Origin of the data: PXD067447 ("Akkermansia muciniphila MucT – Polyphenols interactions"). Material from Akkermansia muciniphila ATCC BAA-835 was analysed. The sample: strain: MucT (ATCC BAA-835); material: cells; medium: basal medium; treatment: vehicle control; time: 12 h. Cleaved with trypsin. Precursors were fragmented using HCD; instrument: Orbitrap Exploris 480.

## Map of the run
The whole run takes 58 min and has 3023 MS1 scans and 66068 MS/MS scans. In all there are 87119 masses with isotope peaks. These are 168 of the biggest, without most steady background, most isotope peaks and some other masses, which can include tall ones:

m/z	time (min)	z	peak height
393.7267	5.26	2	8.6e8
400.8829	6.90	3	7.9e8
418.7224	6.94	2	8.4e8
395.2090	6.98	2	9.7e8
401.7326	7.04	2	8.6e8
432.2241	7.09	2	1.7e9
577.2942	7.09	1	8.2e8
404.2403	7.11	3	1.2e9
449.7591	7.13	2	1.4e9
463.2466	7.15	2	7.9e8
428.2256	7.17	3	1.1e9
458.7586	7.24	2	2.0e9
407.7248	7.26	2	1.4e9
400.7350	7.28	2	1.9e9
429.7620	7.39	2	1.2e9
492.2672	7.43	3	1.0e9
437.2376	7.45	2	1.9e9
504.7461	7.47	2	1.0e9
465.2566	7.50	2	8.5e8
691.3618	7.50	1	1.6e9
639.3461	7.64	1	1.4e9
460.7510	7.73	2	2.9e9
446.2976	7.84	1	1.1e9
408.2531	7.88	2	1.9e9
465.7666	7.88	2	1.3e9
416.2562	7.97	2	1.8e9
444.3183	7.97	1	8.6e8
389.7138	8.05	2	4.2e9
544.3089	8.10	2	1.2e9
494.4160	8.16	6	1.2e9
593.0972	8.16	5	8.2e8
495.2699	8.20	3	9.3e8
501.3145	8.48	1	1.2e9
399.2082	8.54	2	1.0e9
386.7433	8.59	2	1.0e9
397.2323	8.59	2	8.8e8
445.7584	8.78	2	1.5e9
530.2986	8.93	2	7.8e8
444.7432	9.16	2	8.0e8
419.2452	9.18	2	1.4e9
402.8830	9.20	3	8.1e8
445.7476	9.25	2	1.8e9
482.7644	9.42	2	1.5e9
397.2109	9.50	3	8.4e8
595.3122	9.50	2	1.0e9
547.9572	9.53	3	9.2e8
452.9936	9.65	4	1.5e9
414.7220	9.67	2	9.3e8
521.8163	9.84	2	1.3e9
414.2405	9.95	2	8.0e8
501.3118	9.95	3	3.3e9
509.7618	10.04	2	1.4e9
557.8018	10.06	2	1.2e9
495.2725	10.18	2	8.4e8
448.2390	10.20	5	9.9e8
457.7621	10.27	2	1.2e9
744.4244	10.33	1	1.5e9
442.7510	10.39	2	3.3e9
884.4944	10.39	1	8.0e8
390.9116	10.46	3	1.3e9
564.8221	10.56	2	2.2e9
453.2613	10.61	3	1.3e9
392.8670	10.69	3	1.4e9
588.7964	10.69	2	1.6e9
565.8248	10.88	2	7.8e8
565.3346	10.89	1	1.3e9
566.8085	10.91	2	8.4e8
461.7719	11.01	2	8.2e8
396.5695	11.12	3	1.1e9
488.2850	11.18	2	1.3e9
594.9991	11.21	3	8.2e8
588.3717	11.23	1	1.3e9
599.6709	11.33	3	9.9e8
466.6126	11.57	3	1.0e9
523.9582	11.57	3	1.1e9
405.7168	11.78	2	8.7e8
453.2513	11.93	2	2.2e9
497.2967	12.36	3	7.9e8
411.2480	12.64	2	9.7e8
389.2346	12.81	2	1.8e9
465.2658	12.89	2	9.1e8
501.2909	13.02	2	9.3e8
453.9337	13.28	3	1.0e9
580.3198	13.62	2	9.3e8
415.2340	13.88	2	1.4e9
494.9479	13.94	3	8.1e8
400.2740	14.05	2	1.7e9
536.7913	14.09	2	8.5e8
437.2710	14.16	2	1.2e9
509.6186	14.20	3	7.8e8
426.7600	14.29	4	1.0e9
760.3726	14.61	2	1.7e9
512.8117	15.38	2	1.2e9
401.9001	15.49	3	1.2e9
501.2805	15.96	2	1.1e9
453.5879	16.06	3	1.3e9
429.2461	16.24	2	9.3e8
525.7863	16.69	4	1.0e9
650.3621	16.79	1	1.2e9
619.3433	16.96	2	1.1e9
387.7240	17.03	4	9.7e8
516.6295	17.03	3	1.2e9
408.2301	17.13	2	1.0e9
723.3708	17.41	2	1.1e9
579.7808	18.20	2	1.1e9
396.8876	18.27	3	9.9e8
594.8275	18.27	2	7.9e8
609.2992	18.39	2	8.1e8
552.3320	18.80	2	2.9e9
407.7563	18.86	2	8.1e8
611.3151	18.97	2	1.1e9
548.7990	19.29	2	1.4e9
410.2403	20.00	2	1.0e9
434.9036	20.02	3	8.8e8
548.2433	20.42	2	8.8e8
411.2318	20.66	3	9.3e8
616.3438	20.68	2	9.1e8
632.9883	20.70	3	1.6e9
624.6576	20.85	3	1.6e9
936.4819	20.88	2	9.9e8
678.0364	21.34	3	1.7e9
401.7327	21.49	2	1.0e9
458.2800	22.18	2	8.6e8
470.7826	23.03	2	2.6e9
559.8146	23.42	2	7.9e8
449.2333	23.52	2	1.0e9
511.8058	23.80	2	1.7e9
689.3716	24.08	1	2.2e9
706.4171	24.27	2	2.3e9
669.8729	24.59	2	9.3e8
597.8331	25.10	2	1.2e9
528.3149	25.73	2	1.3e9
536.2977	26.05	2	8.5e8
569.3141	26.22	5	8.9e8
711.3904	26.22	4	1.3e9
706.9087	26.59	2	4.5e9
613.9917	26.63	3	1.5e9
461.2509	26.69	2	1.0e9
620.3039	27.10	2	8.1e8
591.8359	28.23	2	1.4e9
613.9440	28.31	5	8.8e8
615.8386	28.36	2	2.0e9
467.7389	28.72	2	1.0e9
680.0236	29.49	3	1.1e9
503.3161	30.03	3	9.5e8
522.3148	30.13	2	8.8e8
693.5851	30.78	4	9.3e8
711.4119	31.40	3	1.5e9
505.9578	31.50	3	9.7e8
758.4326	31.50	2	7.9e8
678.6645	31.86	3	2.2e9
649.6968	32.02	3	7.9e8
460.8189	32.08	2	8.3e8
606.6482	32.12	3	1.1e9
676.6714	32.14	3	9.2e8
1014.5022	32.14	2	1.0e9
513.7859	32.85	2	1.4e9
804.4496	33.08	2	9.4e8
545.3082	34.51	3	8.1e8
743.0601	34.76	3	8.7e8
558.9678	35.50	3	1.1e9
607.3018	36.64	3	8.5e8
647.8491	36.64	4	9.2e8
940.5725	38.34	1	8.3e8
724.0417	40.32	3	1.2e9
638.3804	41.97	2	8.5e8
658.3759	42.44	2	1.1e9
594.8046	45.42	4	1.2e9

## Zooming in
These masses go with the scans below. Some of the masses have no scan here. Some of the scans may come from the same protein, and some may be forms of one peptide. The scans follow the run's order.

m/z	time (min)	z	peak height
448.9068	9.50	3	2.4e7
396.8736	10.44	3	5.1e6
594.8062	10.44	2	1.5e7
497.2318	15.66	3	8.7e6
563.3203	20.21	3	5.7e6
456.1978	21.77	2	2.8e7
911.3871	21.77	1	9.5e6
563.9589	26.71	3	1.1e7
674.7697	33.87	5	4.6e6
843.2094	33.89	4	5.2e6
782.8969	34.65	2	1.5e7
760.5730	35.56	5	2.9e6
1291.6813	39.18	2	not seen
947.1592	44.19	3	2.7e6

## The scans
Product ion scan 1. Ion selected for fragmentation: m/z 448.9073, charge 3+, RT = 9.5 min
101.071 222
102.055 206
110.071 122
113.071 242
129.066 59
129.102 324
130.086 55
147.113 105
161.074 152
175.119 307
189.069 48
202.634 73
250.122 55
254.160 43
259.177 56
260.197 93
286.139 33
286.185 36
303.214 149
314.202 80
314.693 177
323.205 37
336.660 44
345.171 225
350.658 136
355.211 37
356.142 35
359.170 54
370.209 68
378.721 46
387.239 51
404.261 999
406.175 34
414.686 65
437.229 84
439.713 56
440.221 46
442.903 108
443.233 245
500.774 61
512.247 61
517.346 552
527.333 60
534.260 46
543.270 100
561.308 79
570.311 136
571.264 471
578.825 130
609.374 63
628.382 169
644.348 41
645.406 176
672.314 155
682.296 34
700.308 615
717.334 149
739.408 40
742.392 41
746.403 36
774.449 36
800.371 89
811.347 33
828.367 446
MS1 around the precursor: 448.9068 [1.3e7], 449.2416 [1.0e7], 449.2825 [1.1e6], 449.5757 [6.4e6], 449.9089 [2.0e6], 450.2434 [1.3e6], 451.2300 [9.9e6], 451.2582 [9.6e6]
Matches:
- GMRPEEQITKR, 0.99
What each peak is: y1 175.119, y2 303.214, y3 404.261, y3²⁺ 202.634, y4 517.346, y4²⁺ 259.177, y5 645.406, y5²⁺ 323.205, y6 774.449, y8²⁺ 500.774, y9²⁺ 578.825, y10²⁺ 644.348, b2 189.069, b3 345.171, b5 571.264, b5²⁺ 286.139, b6 700.308, b6²⁺ 350.658, b7 828.367, b7²⁺ 414.686, y2-NH3 286.185, y3-NH3 387.239, y5-NH3 628.382, y5-H2O²⁺ 314.202, y5-NH3²⁺ 314.693, y6-H2O²⁺ 378.721, y9-NH3²⁺ 570.311, b6-H2O 682.296, b7-NH3 811.347, b7-NH3²⁺ 406.175, a2 161.074, a5 543.270, a6 672.314, a7 800.371, parent-H2O³⁺ 442.903, parent-NH3³⁺ 443.233, int(RP) 254.160, int(PEE) 356.142, int(RPEE) 512.247, imm. Q 101.071, imm. E 102.055

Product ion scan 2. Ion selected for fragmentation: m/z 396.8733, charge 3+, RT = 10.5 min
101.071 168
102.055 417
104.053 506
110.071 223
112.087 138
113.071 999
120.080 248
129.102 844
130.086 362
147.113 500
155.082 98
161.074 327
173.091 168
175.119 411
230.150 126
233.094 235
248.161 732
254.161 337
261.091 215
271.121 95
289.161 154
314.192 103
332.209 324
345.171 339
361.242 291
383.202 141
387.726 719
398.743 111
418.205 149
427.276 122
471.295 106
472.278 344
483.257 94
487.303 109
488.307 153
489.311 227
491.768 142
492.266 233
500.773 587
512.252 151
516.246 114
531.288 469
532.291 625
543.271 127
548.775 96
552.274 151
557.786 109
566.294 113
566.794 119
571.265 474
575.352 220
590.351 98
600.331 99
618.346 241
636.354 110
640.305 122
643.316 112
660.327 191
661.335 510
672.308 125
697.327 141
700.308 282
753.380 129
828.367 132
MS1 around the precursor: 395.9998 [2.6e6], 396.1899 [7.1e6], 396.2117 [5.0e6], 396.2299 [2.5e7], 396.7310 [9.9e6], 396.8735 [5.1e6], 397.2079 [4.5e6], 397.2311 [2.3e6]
Compared with scan 1, the neutral mass is about 156.10 Da lighter. Recurring here: that scan's b3, b5, b6 and b7. Moved by the same mass, divided by the ion's charge: that scan's y2 to 147.113 (y1 here), y3 to 248.161 (y2 here), y4 to 361.242 (y3 here), y6 to 618.346 (y5 here), y9²⁺ to 500.773 (y8²⁺ here).
Matches:
- GMRPEEQITK, 0.99
What each peak is: y1 147.113, y2 248.161, y3 361.242, y5 618.346, y8²⁺ 500.773, y9²⁺ 566.294, b3 345.171, b3²⁺ 173.091, b5 571.265, b6 700.308, b7 828.367, y1-H2O 129.102, y1-NH3 130.086, y2-H2O 230.150, y4-H2O 471.295, y4-NH3 472.278, y5-H2O 600.331, y8-H2O²⁺ 491.768, y8-NH3²⁺ 492.266, y9-NH3²⁺ 557.786, a2 161.074, a5 543.271, int(RPE) 383.202, imm. Q 101.071, imm. E 102.055, imm. M 104.053, imm. R-NH3 112.087, y9²⁺ isotope 566.794

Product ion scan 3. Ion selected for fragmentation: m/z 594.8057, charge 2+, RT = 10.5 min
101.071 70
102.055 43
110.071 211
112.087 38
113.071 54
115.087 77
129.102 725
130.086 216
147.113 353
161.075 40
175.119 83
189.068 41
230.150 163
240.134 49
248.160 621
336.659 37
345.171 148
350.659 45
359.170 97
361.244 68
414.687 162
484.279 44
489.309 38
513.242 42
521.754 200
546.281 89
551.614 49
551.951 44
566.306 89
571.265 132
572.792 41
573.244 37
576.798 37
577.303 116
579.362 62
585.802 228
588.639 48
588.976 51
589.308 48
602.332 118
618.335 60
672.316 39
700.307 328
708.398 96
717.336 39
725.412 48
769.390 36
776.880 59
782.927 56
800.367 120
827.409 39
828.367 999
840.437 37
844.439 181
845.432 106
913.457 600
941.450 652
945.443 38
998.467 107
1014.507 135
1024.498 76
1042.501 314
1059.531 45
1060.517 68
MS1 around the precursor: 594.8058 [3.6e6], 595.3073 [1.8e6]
Same neutral mass as scan 2, in a different charge state and at about the same time. The peaks in common include scan 2's b3, b5, b6, b7, y1, y2 and y3.
Matches:
- GMRPEEQITK, 0.99
What each peak is: y1 147.113, y2 248.160, y3 361.244, y4 489.309, y7 844.439, b2 189.068, b3 345.171, b5 571.265, b6 700.307, b6²⁺ 350.659, b7 828.367, b7²⁺ 414.687, b8 941.450, b9 1042.501, b9²⁺ 521.754, y1-H2O 129.102, y1-NH3 130.086, y2-H2O 230.150, y7-NH3 827.409, b9-H2O 1024.498, b9-NH3²⁺ 513.242, a2 161.075, a6 672.316, a7 800.367, a8 913.457, a9 1014.507, parent-H2O²⁺ 585.802, imm. Q 101.071, imm. E 102.055, imm. R-NH3 112.087

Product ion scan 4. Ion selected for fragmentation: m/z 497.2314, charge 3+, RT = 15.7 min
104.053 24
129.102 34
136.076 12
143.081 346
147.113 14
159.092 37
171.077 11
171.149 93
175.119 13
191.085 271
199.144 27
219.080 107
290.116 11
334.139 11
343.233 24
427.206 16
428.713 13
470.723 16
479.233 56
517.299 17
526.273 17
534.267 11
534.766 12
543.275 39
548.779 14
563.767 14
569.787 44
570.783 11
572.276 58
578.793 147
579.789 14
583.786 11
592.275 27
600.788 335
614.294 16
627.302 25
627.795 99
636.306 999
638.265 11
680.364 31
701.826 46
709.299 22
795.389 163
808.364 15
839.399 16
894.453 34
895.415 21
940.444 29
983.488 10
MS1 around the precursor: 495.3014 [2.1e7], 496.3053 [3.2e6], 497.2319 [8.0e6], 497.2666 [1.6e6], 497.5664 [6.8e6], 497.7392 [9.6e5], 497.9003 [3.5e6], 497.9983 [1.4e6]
Matches:
- SMAGWTC[Propionamide]RVHRD, 0.75
- other, 0.25
What each peak is: y3 427.206, y4 526.273, y6²⁺ 428.713, y7²⁺ 479.233, y8²⁺ 572.276, y9²⁺ 600.788, y10²⁺ 636.306, y11²⁺ 701.826, b2 219.080, b3 290.116, y6-NH3 839.399, y7-NH3 940.444, y7-NH3²⁺ 470.723, y8-NH3²⁺ 563.767, y9-NH3²⁺ 592.275, y10-H2O²⁺ 627.302, y10-NH3²⁺ 627.795, a2 191.085, imm. M 104.053, imm. W 159.092

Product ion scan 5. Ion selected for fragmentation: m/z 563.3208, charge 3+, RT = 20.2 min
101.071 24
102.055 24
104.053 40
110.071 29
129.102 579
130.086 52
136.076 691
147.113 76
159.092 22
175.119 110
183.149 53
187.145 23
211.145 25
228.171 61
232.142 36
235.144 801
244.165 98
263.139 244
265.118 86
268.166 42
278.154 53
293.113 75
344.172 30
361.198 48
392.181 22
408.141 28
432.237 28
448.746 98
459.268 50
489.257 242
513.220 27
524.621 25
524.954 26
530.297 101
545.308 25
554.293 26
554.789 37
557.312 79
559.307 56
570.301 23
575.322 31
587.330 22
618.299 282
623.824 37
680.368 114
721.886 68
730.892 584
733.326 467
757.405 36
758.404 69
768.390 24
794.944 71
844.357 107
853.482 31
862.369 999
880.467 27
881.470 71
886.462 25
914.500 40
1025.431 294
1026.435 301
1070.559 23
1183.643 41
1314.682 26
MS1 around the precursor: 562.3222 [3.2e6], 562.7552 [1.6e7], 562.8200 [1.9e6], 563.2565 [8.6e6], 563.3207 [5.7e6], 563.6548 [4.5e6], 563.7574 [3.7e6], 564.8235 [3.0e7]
Matches:
- VKTLEGREISPSLMK, 0.99
What each peak is: y1 147.113, y2 278.154, y5 575.322, y10²⁺ 559.307, y11²⁺ 623.824, y12²⁺ 680.368, y13²⁺ 730.892, y14²⁺ 794.944, y14³⁺ 530.297, b2 228.171, b10²⁺ 557.312, y1-H2O 129.102, y1-NH3 130.086, y7-NH3 758.404, y8-H2O 886.462, y13-H2O²⁺ 721.886, b2-NH3 211.145, b8-NH3²⁺ 448.746, imm. E 102.055, imm. M 104.053
Apparently also in the isolation window: VYEDEGAWR, 2+, precursor 562.75. Ions: y1 175.119, b2 263.139, y2 361.198, b3 392.181, y3 432.237, y4 489.257, y5 618.299, y6 733.326, y7 862.369, y8 1025.431

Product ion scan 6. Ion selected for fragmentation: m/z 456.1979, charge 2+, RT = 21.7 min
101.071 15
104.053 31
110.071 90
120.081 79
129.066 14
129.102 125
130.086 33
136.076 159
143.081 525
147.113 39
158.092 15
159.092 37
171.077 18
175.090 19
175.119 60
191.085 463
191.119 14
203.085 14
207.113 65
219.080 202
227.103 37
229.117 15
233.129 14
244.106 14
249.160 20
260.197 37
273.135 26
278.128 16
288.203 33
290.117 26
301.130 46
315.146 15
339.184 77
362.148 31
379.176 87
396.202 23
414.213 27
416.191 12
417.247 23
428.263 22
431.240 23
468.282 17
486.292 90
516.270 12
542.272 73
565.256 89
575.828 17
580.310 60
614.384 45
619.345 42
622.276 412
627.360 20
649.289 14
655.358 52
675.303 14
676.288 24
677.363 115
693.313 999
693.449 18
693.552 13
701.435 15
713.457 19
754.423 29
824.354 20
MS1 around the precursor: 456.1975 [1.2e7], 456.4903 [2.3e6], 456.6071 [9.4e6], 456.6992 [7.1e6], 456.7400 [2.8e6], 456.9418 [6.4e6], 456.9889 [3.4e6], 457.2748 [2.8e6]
Matches:
- SMAGWTCR, 0.99
What each peak is: y1 175.119, y2 278.128, y3 379.176, y4 565.256, y5 622.276, y6 693.313, y7 824.354, b2 219.080, b3 290.117, y1-NH3 158.092, y3-NH3 362.148, y6-H2O 675.303, y6-NH3 676.288, a2 191.085, int(AG-CO) 101.071, int(AG) 129.066, int(MA-CO) 175.090, int(MA) 203.085, int(GW) 244.106, int(AGW) 315.146, int(AGWT) 416.191, imm. M 104.053, imm. W 159.092
Apparently also in the isolation window: HYLQLVKPELK, 3+, precursor 456.61. Ions: y1 147.113, y2 260.197, b2 301.130, b3 414.213, y4 486.292, b4 542.272, y5 614.384, b5 655.358, y6 713.457, b6 754.423

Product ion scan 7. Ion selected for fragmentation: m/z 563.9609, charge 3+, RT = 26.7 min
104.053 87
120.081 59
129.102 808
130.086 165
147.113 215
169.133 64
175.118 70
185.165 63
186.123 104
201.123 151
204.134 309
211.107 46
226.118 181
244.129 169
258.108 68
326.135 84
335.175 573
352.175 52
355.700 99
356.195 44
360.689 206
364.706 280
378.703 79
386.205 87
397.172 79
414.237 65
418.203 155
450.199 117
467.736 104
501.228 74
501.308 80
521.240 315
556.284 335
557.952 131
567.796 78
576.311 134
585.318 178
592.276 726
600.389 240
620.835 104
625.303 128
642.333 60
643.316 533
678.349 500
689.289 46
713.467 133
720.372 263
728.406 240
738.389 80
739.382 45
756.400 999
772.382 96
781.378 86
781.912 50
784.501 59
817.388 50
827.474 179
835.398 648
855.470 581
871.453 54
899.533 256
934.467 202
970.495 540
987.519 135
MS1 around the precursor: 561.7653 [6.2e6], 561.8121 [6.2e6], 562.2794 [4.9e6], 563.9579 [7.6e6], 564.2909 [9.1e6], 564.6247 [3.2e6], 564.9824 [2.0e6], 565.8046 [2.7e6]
Matches:
- GNRLDSLVDKAADMGK, 0.99
What each peak is: y1 147.113, y2 204.134, y3 335.175, y4 450.199, y5 521.240, y6 592.276, y7 720.372, y7²⁺ 360.689, y8 835.398, y8²⁺ 418.203, y9 934.467, y9²⁺ 467.736, y11²⁺ 567.796, y12²⁺ 625.303, b5 556.284, b6 643.316, b7 756.400, b7²⁺ 378.703, b8 855.470, b9 970.495, b11²⁺ 585.318, b12²⁺ 620.835, b13²⁺ 678.349, b15²⁺ 772.382, y1-H2O 129.102, y1-NH3 130.086, y2-H2O 186.123, y7-NH3²⁺ 352.175, y8-H2O 817.388, b7-H2O 738.389, b11-H2O²⁺ 576.311, a7 728.406, a8 827.474, parent-H2O³⁺ 557.952, int(SL) 201.123, int(DK) 244.129, int(AAD) 258.108, int(DKAA) 386.205, int(VDKA) 414.237, imm. M 104.053

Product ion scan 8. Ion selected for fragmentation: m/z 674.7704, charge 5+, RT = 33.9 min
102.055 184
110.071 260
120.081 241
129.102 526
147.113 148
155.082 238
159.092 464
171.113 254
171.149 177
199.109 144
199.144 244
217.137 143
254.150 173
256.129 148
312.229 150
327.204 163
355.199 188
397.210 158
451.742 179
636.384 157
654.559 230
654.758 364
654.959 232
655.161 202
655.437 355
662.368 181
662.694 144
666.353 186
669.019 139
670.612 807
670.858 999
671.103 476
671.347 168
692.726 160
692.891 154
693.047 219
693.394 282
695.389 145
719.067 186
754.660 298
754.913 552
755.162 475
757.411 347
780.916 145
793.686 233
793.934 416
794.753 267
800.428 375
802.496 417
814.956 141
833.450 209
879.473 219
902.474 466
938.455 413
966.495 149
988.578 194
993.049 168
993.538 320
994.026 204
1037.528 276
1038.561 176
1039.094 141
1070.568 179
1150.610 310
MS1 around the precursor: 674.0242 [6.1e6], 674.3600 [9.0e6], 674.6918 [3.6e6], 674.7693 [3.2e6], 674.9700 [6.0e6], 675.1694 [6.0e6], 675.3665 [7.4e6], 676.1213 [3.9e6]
Matches:
- TPGVPTRPSVLLQHEGGTSAPGLEWFAARPLK, 0.90
What each peak is: y1 147.113, y6 655.437, y7 802.496, y8 988.578, y12²⁺ 692.891, y17²⁺ 879.473, y31⁵⁺ 654.559, b2 199.109, b3 256.129, b4 355.199, b20²⁺ 993.538, b20³⁺ 662.694, b22²⁺ 1070.568, b24³⁺ 794.753, y1-H2O 129.102, a2 171.113, a4 327.204, int(PGV) 254.150, int(PGLE) 397.210, imm. E 102.055, imm. H 110.071, imm. F 120.081, imm. W 159.092, y31⁵⁺ isotope 654.758, y31⁵⁺ 2nd isotope 654.959, y31⁵⁺ 3rd isotope 655.161

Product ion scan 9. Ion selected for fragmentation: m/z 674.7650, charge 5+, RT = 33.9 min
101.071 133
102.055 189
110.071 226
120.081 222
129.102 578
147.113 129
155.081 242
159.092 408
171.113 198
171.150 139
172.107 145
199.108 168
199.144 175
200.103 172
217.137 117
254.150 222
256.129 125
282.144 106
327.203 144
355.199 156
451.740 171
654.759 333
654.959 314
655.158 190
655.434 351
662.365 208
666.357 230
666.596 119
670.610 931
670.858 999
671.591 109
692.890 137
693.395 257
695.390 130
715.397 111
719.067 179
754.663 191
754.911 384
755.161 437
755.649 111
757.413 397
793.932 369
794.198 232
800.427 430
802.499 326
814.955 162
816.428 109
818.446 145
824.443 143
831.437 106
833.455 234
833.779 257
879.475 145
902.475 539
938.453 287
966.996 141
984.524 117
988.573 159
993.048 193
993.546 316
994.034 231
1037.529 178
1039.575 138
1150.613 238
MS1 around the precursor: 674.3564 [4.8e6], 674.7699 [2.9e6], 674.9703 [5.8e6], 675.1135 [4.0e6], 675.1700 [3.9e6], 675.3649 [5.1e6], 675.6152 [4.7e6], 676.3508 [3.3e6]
The same precursor as scan 8 and at about the same time. Shared peaks include that scan's b3, b4, y1, y6, y7, y8, y12²⁺ and y17²⁺.
Matches:
- TPGVPTRPSVLLQHEGGTSAPGLEWFAARPLK, 0.90
What each peak is: y1 147.113, y6 655.434, y7 802.499, y8 988.573, y12²⁺ 692.890, y17²⁺ 879.475, b2 199.108, b3 256.129, b4 355.199, b30³⁺ 1037.529, y1-H2O 129.102, b20-H2O²⁺ 984.524, a2 171.113, a4 327.203, imm. Q 101.071, imm. E 102.055, imm. H 110.071, imm. F 120.081, imm. W 159.092

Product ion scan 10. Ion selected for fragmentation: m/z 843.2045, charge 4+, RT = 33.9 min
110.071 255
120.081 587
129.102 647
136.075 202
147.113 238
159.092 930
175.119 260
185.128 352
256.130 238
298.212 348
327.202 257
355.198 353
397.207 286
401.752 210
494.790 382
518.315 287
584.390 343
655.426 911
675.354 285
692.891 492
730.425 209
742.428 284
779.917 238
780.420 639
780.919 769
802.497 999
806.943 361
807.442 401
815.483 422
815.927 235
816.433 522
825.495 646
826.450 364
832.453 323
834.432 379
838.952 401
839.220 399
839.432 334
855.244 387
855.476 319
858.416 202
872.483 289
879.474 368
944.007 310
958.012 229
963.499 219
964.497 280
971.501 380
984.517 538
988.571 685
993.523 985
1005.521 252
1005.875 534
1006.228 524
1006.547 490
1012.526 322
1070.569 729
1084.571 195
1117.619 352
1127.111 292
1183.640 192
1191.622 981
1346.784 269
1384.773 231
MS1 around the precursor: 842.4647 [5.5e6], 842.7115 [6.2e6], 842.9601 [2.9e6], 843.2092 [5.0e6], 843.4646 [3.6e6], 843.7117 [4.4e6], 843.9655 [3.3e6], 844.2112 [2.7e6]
Same neutral mass as scan 9, in a different charge state and at about the same time. Shared peaks include that scan's b3, b4, y1, y6, y7, y8, y12²⁺ and y17²⁺.
Matches:
- TPGVPTRPSVLLQHEGGTSAPGLEWFAARPLK, 0.90
What each peak is: y1 147.113, y5 584.390, y6 655.426, y7 802.497, y7²⁺ 401.752, y8 988.571, y8²⁺ 494.790, y9 1117.619, y12 1384.773, y12²⁺ 692.891, y17²⁺ 879.474, y18²⁺ 944.007, y19²⁺ 1012.526, y19³⁺ 675.354, y23³⁺ 826.450, y24³⁺ 855.476, y28³⁺ 1005.875, b3 256.130, b4 355.198, b13 1346.784, b14²⁺ 742.428, b15²⁺ 806.943, b19²⁺ 958.012, b20²⁺ 993.523, b22²⁺ 1070.569, b23²⁺ 1127.111, b24²⁺ 1191.622, y1-H2O 129.102, b20-H2O²⁺ 984.517, a4 327.202, parent-NH3⁴⁺ 838.952, int(PGLE) 397.207, imm. H 110.071, imm. F 120.081, imm. W 159.092, b15²⁺ isotope 807.442

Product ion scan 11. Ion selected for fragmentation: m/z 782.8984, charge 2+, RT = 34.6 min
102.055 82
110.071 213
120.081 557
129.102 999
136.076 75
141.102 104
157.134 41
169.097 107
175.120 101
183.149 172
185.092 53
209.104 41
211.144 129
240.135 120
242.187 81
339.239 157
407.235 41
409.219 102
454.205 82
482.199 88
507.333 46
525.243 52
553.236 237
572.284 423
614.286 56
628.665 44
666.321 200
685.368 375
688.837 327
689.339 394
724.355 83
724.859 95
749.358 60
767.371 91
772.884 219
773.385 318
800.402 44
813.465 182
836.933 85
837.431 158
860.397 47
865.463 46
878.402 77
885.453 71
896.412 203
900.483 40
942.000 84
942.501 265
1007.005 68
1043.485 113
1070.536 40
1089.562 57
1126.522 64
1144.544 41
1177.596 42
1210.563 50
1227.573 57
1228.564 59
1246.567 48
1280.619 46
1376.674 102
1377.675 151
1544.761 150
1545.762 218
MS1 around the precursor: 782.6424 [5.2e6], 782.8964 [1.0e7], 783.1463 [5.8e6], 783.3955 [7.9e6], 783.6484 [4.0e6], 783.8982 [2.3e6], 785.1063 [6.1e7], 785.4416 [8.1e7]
Matches: no reliable match
Several fragments fit a peptide of similar m/z: ADGTHAITEFTTPLKPAPCSFEKIYFSR, 4+, precursor 782.65. Ions: y1 175.120, y3 409.219, b5 482.199, b6 553.236, y4 572.284, b7 666.321, y5 685.368, b8 767.371, y6 813.465, b9 896.412, y7 942.501, b10 1043.485, y11 1376.674, y13 1544.761

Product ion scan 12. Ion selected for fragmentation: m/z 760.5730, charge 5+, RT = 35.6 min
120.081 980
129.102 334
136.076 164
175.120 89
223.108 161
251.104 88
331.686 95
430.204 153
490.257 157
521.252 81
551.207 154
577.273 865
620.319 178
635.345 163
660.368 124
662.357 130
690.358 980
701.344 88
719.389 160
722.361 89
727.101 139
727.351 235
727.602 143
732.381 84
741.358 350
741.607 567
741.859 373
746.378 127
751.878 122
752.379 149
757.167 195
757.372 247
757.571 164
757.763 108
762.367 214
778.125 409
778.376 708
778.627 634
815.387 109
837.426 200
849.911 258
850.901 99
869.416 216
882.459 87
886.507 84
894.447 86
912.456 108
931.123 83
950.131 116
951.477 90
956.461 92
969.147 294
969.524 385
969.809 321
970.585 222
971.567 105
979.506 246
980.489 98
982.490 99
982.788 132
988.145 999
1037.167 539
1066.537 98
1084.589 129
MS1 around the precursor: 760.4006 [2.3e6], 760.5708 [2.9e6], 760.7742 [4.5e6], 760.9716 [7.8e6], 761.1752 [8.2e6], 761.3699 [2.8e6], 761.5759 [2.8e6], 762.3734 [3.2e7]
Matches:
- SRADFIFGGGGKYFTQRPDGRDIFQEMQAQGYR, 0.90
What each peak is: y1 175.120, y6 722.361, y14²⁺ 849.911, y21³⁺ 869.416, y23³⁺ 931.123, y24³⁺ 950.131, y25³⁺ 969.147, y26³⁺ 988.145, y27³⁺ 1037.167, b4 430.204, b5 577.273, b6 690.358, b7 837.426, b8 894.447, b9 951.477, b14²⁺ 752.379, parent-NH3⁵⁺ 757.167, imm. F 120.081, imm. Y 136.076, parent-NH3⁵⁺ isotope 757.372, parent-NH3⁵⁺ 2nd isotope 757.571

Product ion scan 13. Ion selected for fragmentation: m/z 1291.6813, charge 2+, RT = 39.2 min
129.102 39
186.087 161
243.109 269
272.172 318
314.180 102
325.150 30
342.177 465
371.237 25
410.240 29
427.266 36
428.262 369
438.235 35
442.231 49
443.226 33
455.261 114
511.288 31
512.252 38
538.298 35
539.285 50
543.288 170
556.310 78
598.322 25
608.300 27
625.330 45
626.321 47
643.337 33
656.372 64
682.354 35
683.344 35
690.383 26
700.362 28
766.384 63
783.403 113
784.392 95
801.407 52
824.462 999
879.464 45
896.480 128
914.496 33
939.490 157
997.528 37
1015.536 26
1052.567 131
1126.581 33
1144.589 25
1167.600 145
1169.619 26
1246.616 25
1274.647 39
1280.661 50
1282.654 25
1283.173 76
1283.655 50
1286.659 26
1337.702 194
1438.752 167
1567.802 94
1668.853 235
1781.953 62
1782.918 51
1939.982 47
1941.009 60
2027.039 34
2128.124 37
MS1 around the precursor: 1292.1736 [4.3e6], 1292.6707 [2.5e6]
Matches:
- NAGVITSGTITETGLDLDPAIDGVPR, 0.90
What each peak is: y2 272.172, y3 371.237, y4 428.262, y5 543.288, y6 656.372, y8 824.462, y9 939.490, y10 1052.567, y11 1167.600, y13 1337.702, y14 1438.752, y15 1567.802, y15²⁺ 784.392, y16 1668.853, y17 1781.953, y19 1939.982, y20 2027.039, b2 186.087, b3 243.109, b4 342.177, b5 455.261, b6 556.310, b7 643.337, b8 700.362, b9 801.407, b10 914.496, b11 1015.536, b12 1144.589, b4-NH3 325.150, b5-NH3 438.235, b6-H2O 538.298, b6-NH3 539.285, b7-H2O 625.330, b7-NH3 626.321, b8-H2O 682.354, b8-NH3 683.344, b9-H2O 783.403, b10-H2O 896.480, b11-H2O 997.528, b12-H2O 1126.581, a4 314.180, a5 427.266, parent-H2O²⁺ 1282.654, parent-NH3²⁺ 1283.173

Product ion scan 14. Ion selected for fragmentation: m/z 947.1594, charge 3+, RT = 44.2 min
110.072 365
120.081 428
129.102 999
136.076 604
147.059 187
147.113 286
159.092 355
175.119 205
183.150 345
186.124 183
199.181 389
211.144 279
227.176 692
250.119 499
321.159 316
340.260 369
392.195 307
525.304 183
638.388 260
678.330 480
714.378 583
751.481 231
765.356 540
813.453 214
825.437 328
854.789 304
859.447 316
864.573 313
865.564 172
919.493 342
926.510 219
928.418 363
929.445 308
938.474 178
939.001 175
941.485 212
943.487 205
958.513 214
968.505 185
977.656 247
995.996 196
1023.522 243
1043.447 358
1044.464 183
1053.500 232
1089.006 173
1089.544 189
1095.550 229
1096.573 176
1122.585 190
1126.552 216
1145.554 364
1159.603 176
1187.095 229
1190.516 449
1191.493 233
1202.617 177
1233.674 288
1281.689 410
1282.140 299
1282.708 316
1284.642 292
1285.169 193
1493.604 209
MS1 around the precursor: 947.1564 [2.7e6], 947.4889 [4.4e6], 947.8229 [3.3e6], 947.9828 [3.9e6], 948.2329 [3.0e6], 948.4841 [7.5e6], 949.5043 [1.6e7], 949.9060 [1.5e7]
Matches: none found

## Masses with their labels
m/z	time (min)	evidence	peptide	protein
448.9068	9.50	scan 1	GMRPEEQITKR	Carbohydrate-selective porin OprB (B2UPQ8)
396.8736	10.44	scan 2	GMRPEEQITK	Carbohydrate-selective porin OprB (B2UPQ8)
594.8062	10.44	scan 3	GMRPEEQITK	Carbohydrate-selective porin OprB (B2UPQ8)
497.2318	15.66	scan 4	SMAGWTC[Propionamide]RVHRD (uncertain)	Lipoprotein (B2UMX4), if the peptide is right
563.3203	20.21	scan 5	VKTLEGREISPSLMK	Carbohydrate-selective porin OprB (B2UPQ8)
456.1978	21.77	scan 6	SMAGWTCR	Lipoprotein (B2UMX4)
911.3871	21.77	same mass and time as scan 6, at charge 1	SMAGWTCR	Lipoprotein (B2UMX4)
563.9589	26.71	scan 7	GNRLDSLVDKAADMGK	Alkaline phosphatase (B2UQG8)
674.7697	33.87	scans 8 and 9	TPGVPTRPSVLLQHEGGTSAPGLEWFAARPLK	Carbohydrate-selective porin OprB (B2UPQ8)
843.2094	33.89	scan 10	TPGVPTRPSVLLQHEGGTSAPGLEWFAARPLK	Carbohydrate-selective porin OprB (B2UPQ8)
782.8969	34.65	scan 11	unknown	-
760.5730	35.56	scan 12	SRADFIFGGGGKYFTQRPDGRDIFQEMQAQGYR	Alkaline phosphatase (B2UQG8)
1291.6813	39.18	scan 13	NAGVITSGTITETGLDLDPAIDGVPR	Lipoprotein (B2UMX4)
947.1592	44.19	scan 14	unknown	-

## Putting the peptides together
- Scans 1, 2, 3, 5, 8, 9 and 10: 4 peptides of Carbohydrate-selective porin OprB (Amuc_2127, B2UPQ8). These scans cover residues 45-102 of its 494 residues.
- Scans 6 and 13: 2 peptides of Lipoprotein (Amuc_0341, B2UMX4). These scans cover residues 116-149 of its 153 residues. Scan 4 may belong here too.
- Scans 7 and 12: 2 peptides of Alkaline phosphatase (Amuc_0870, B2UQG8). These scans cover residues 121-136 and 174-206 of its 381 residues.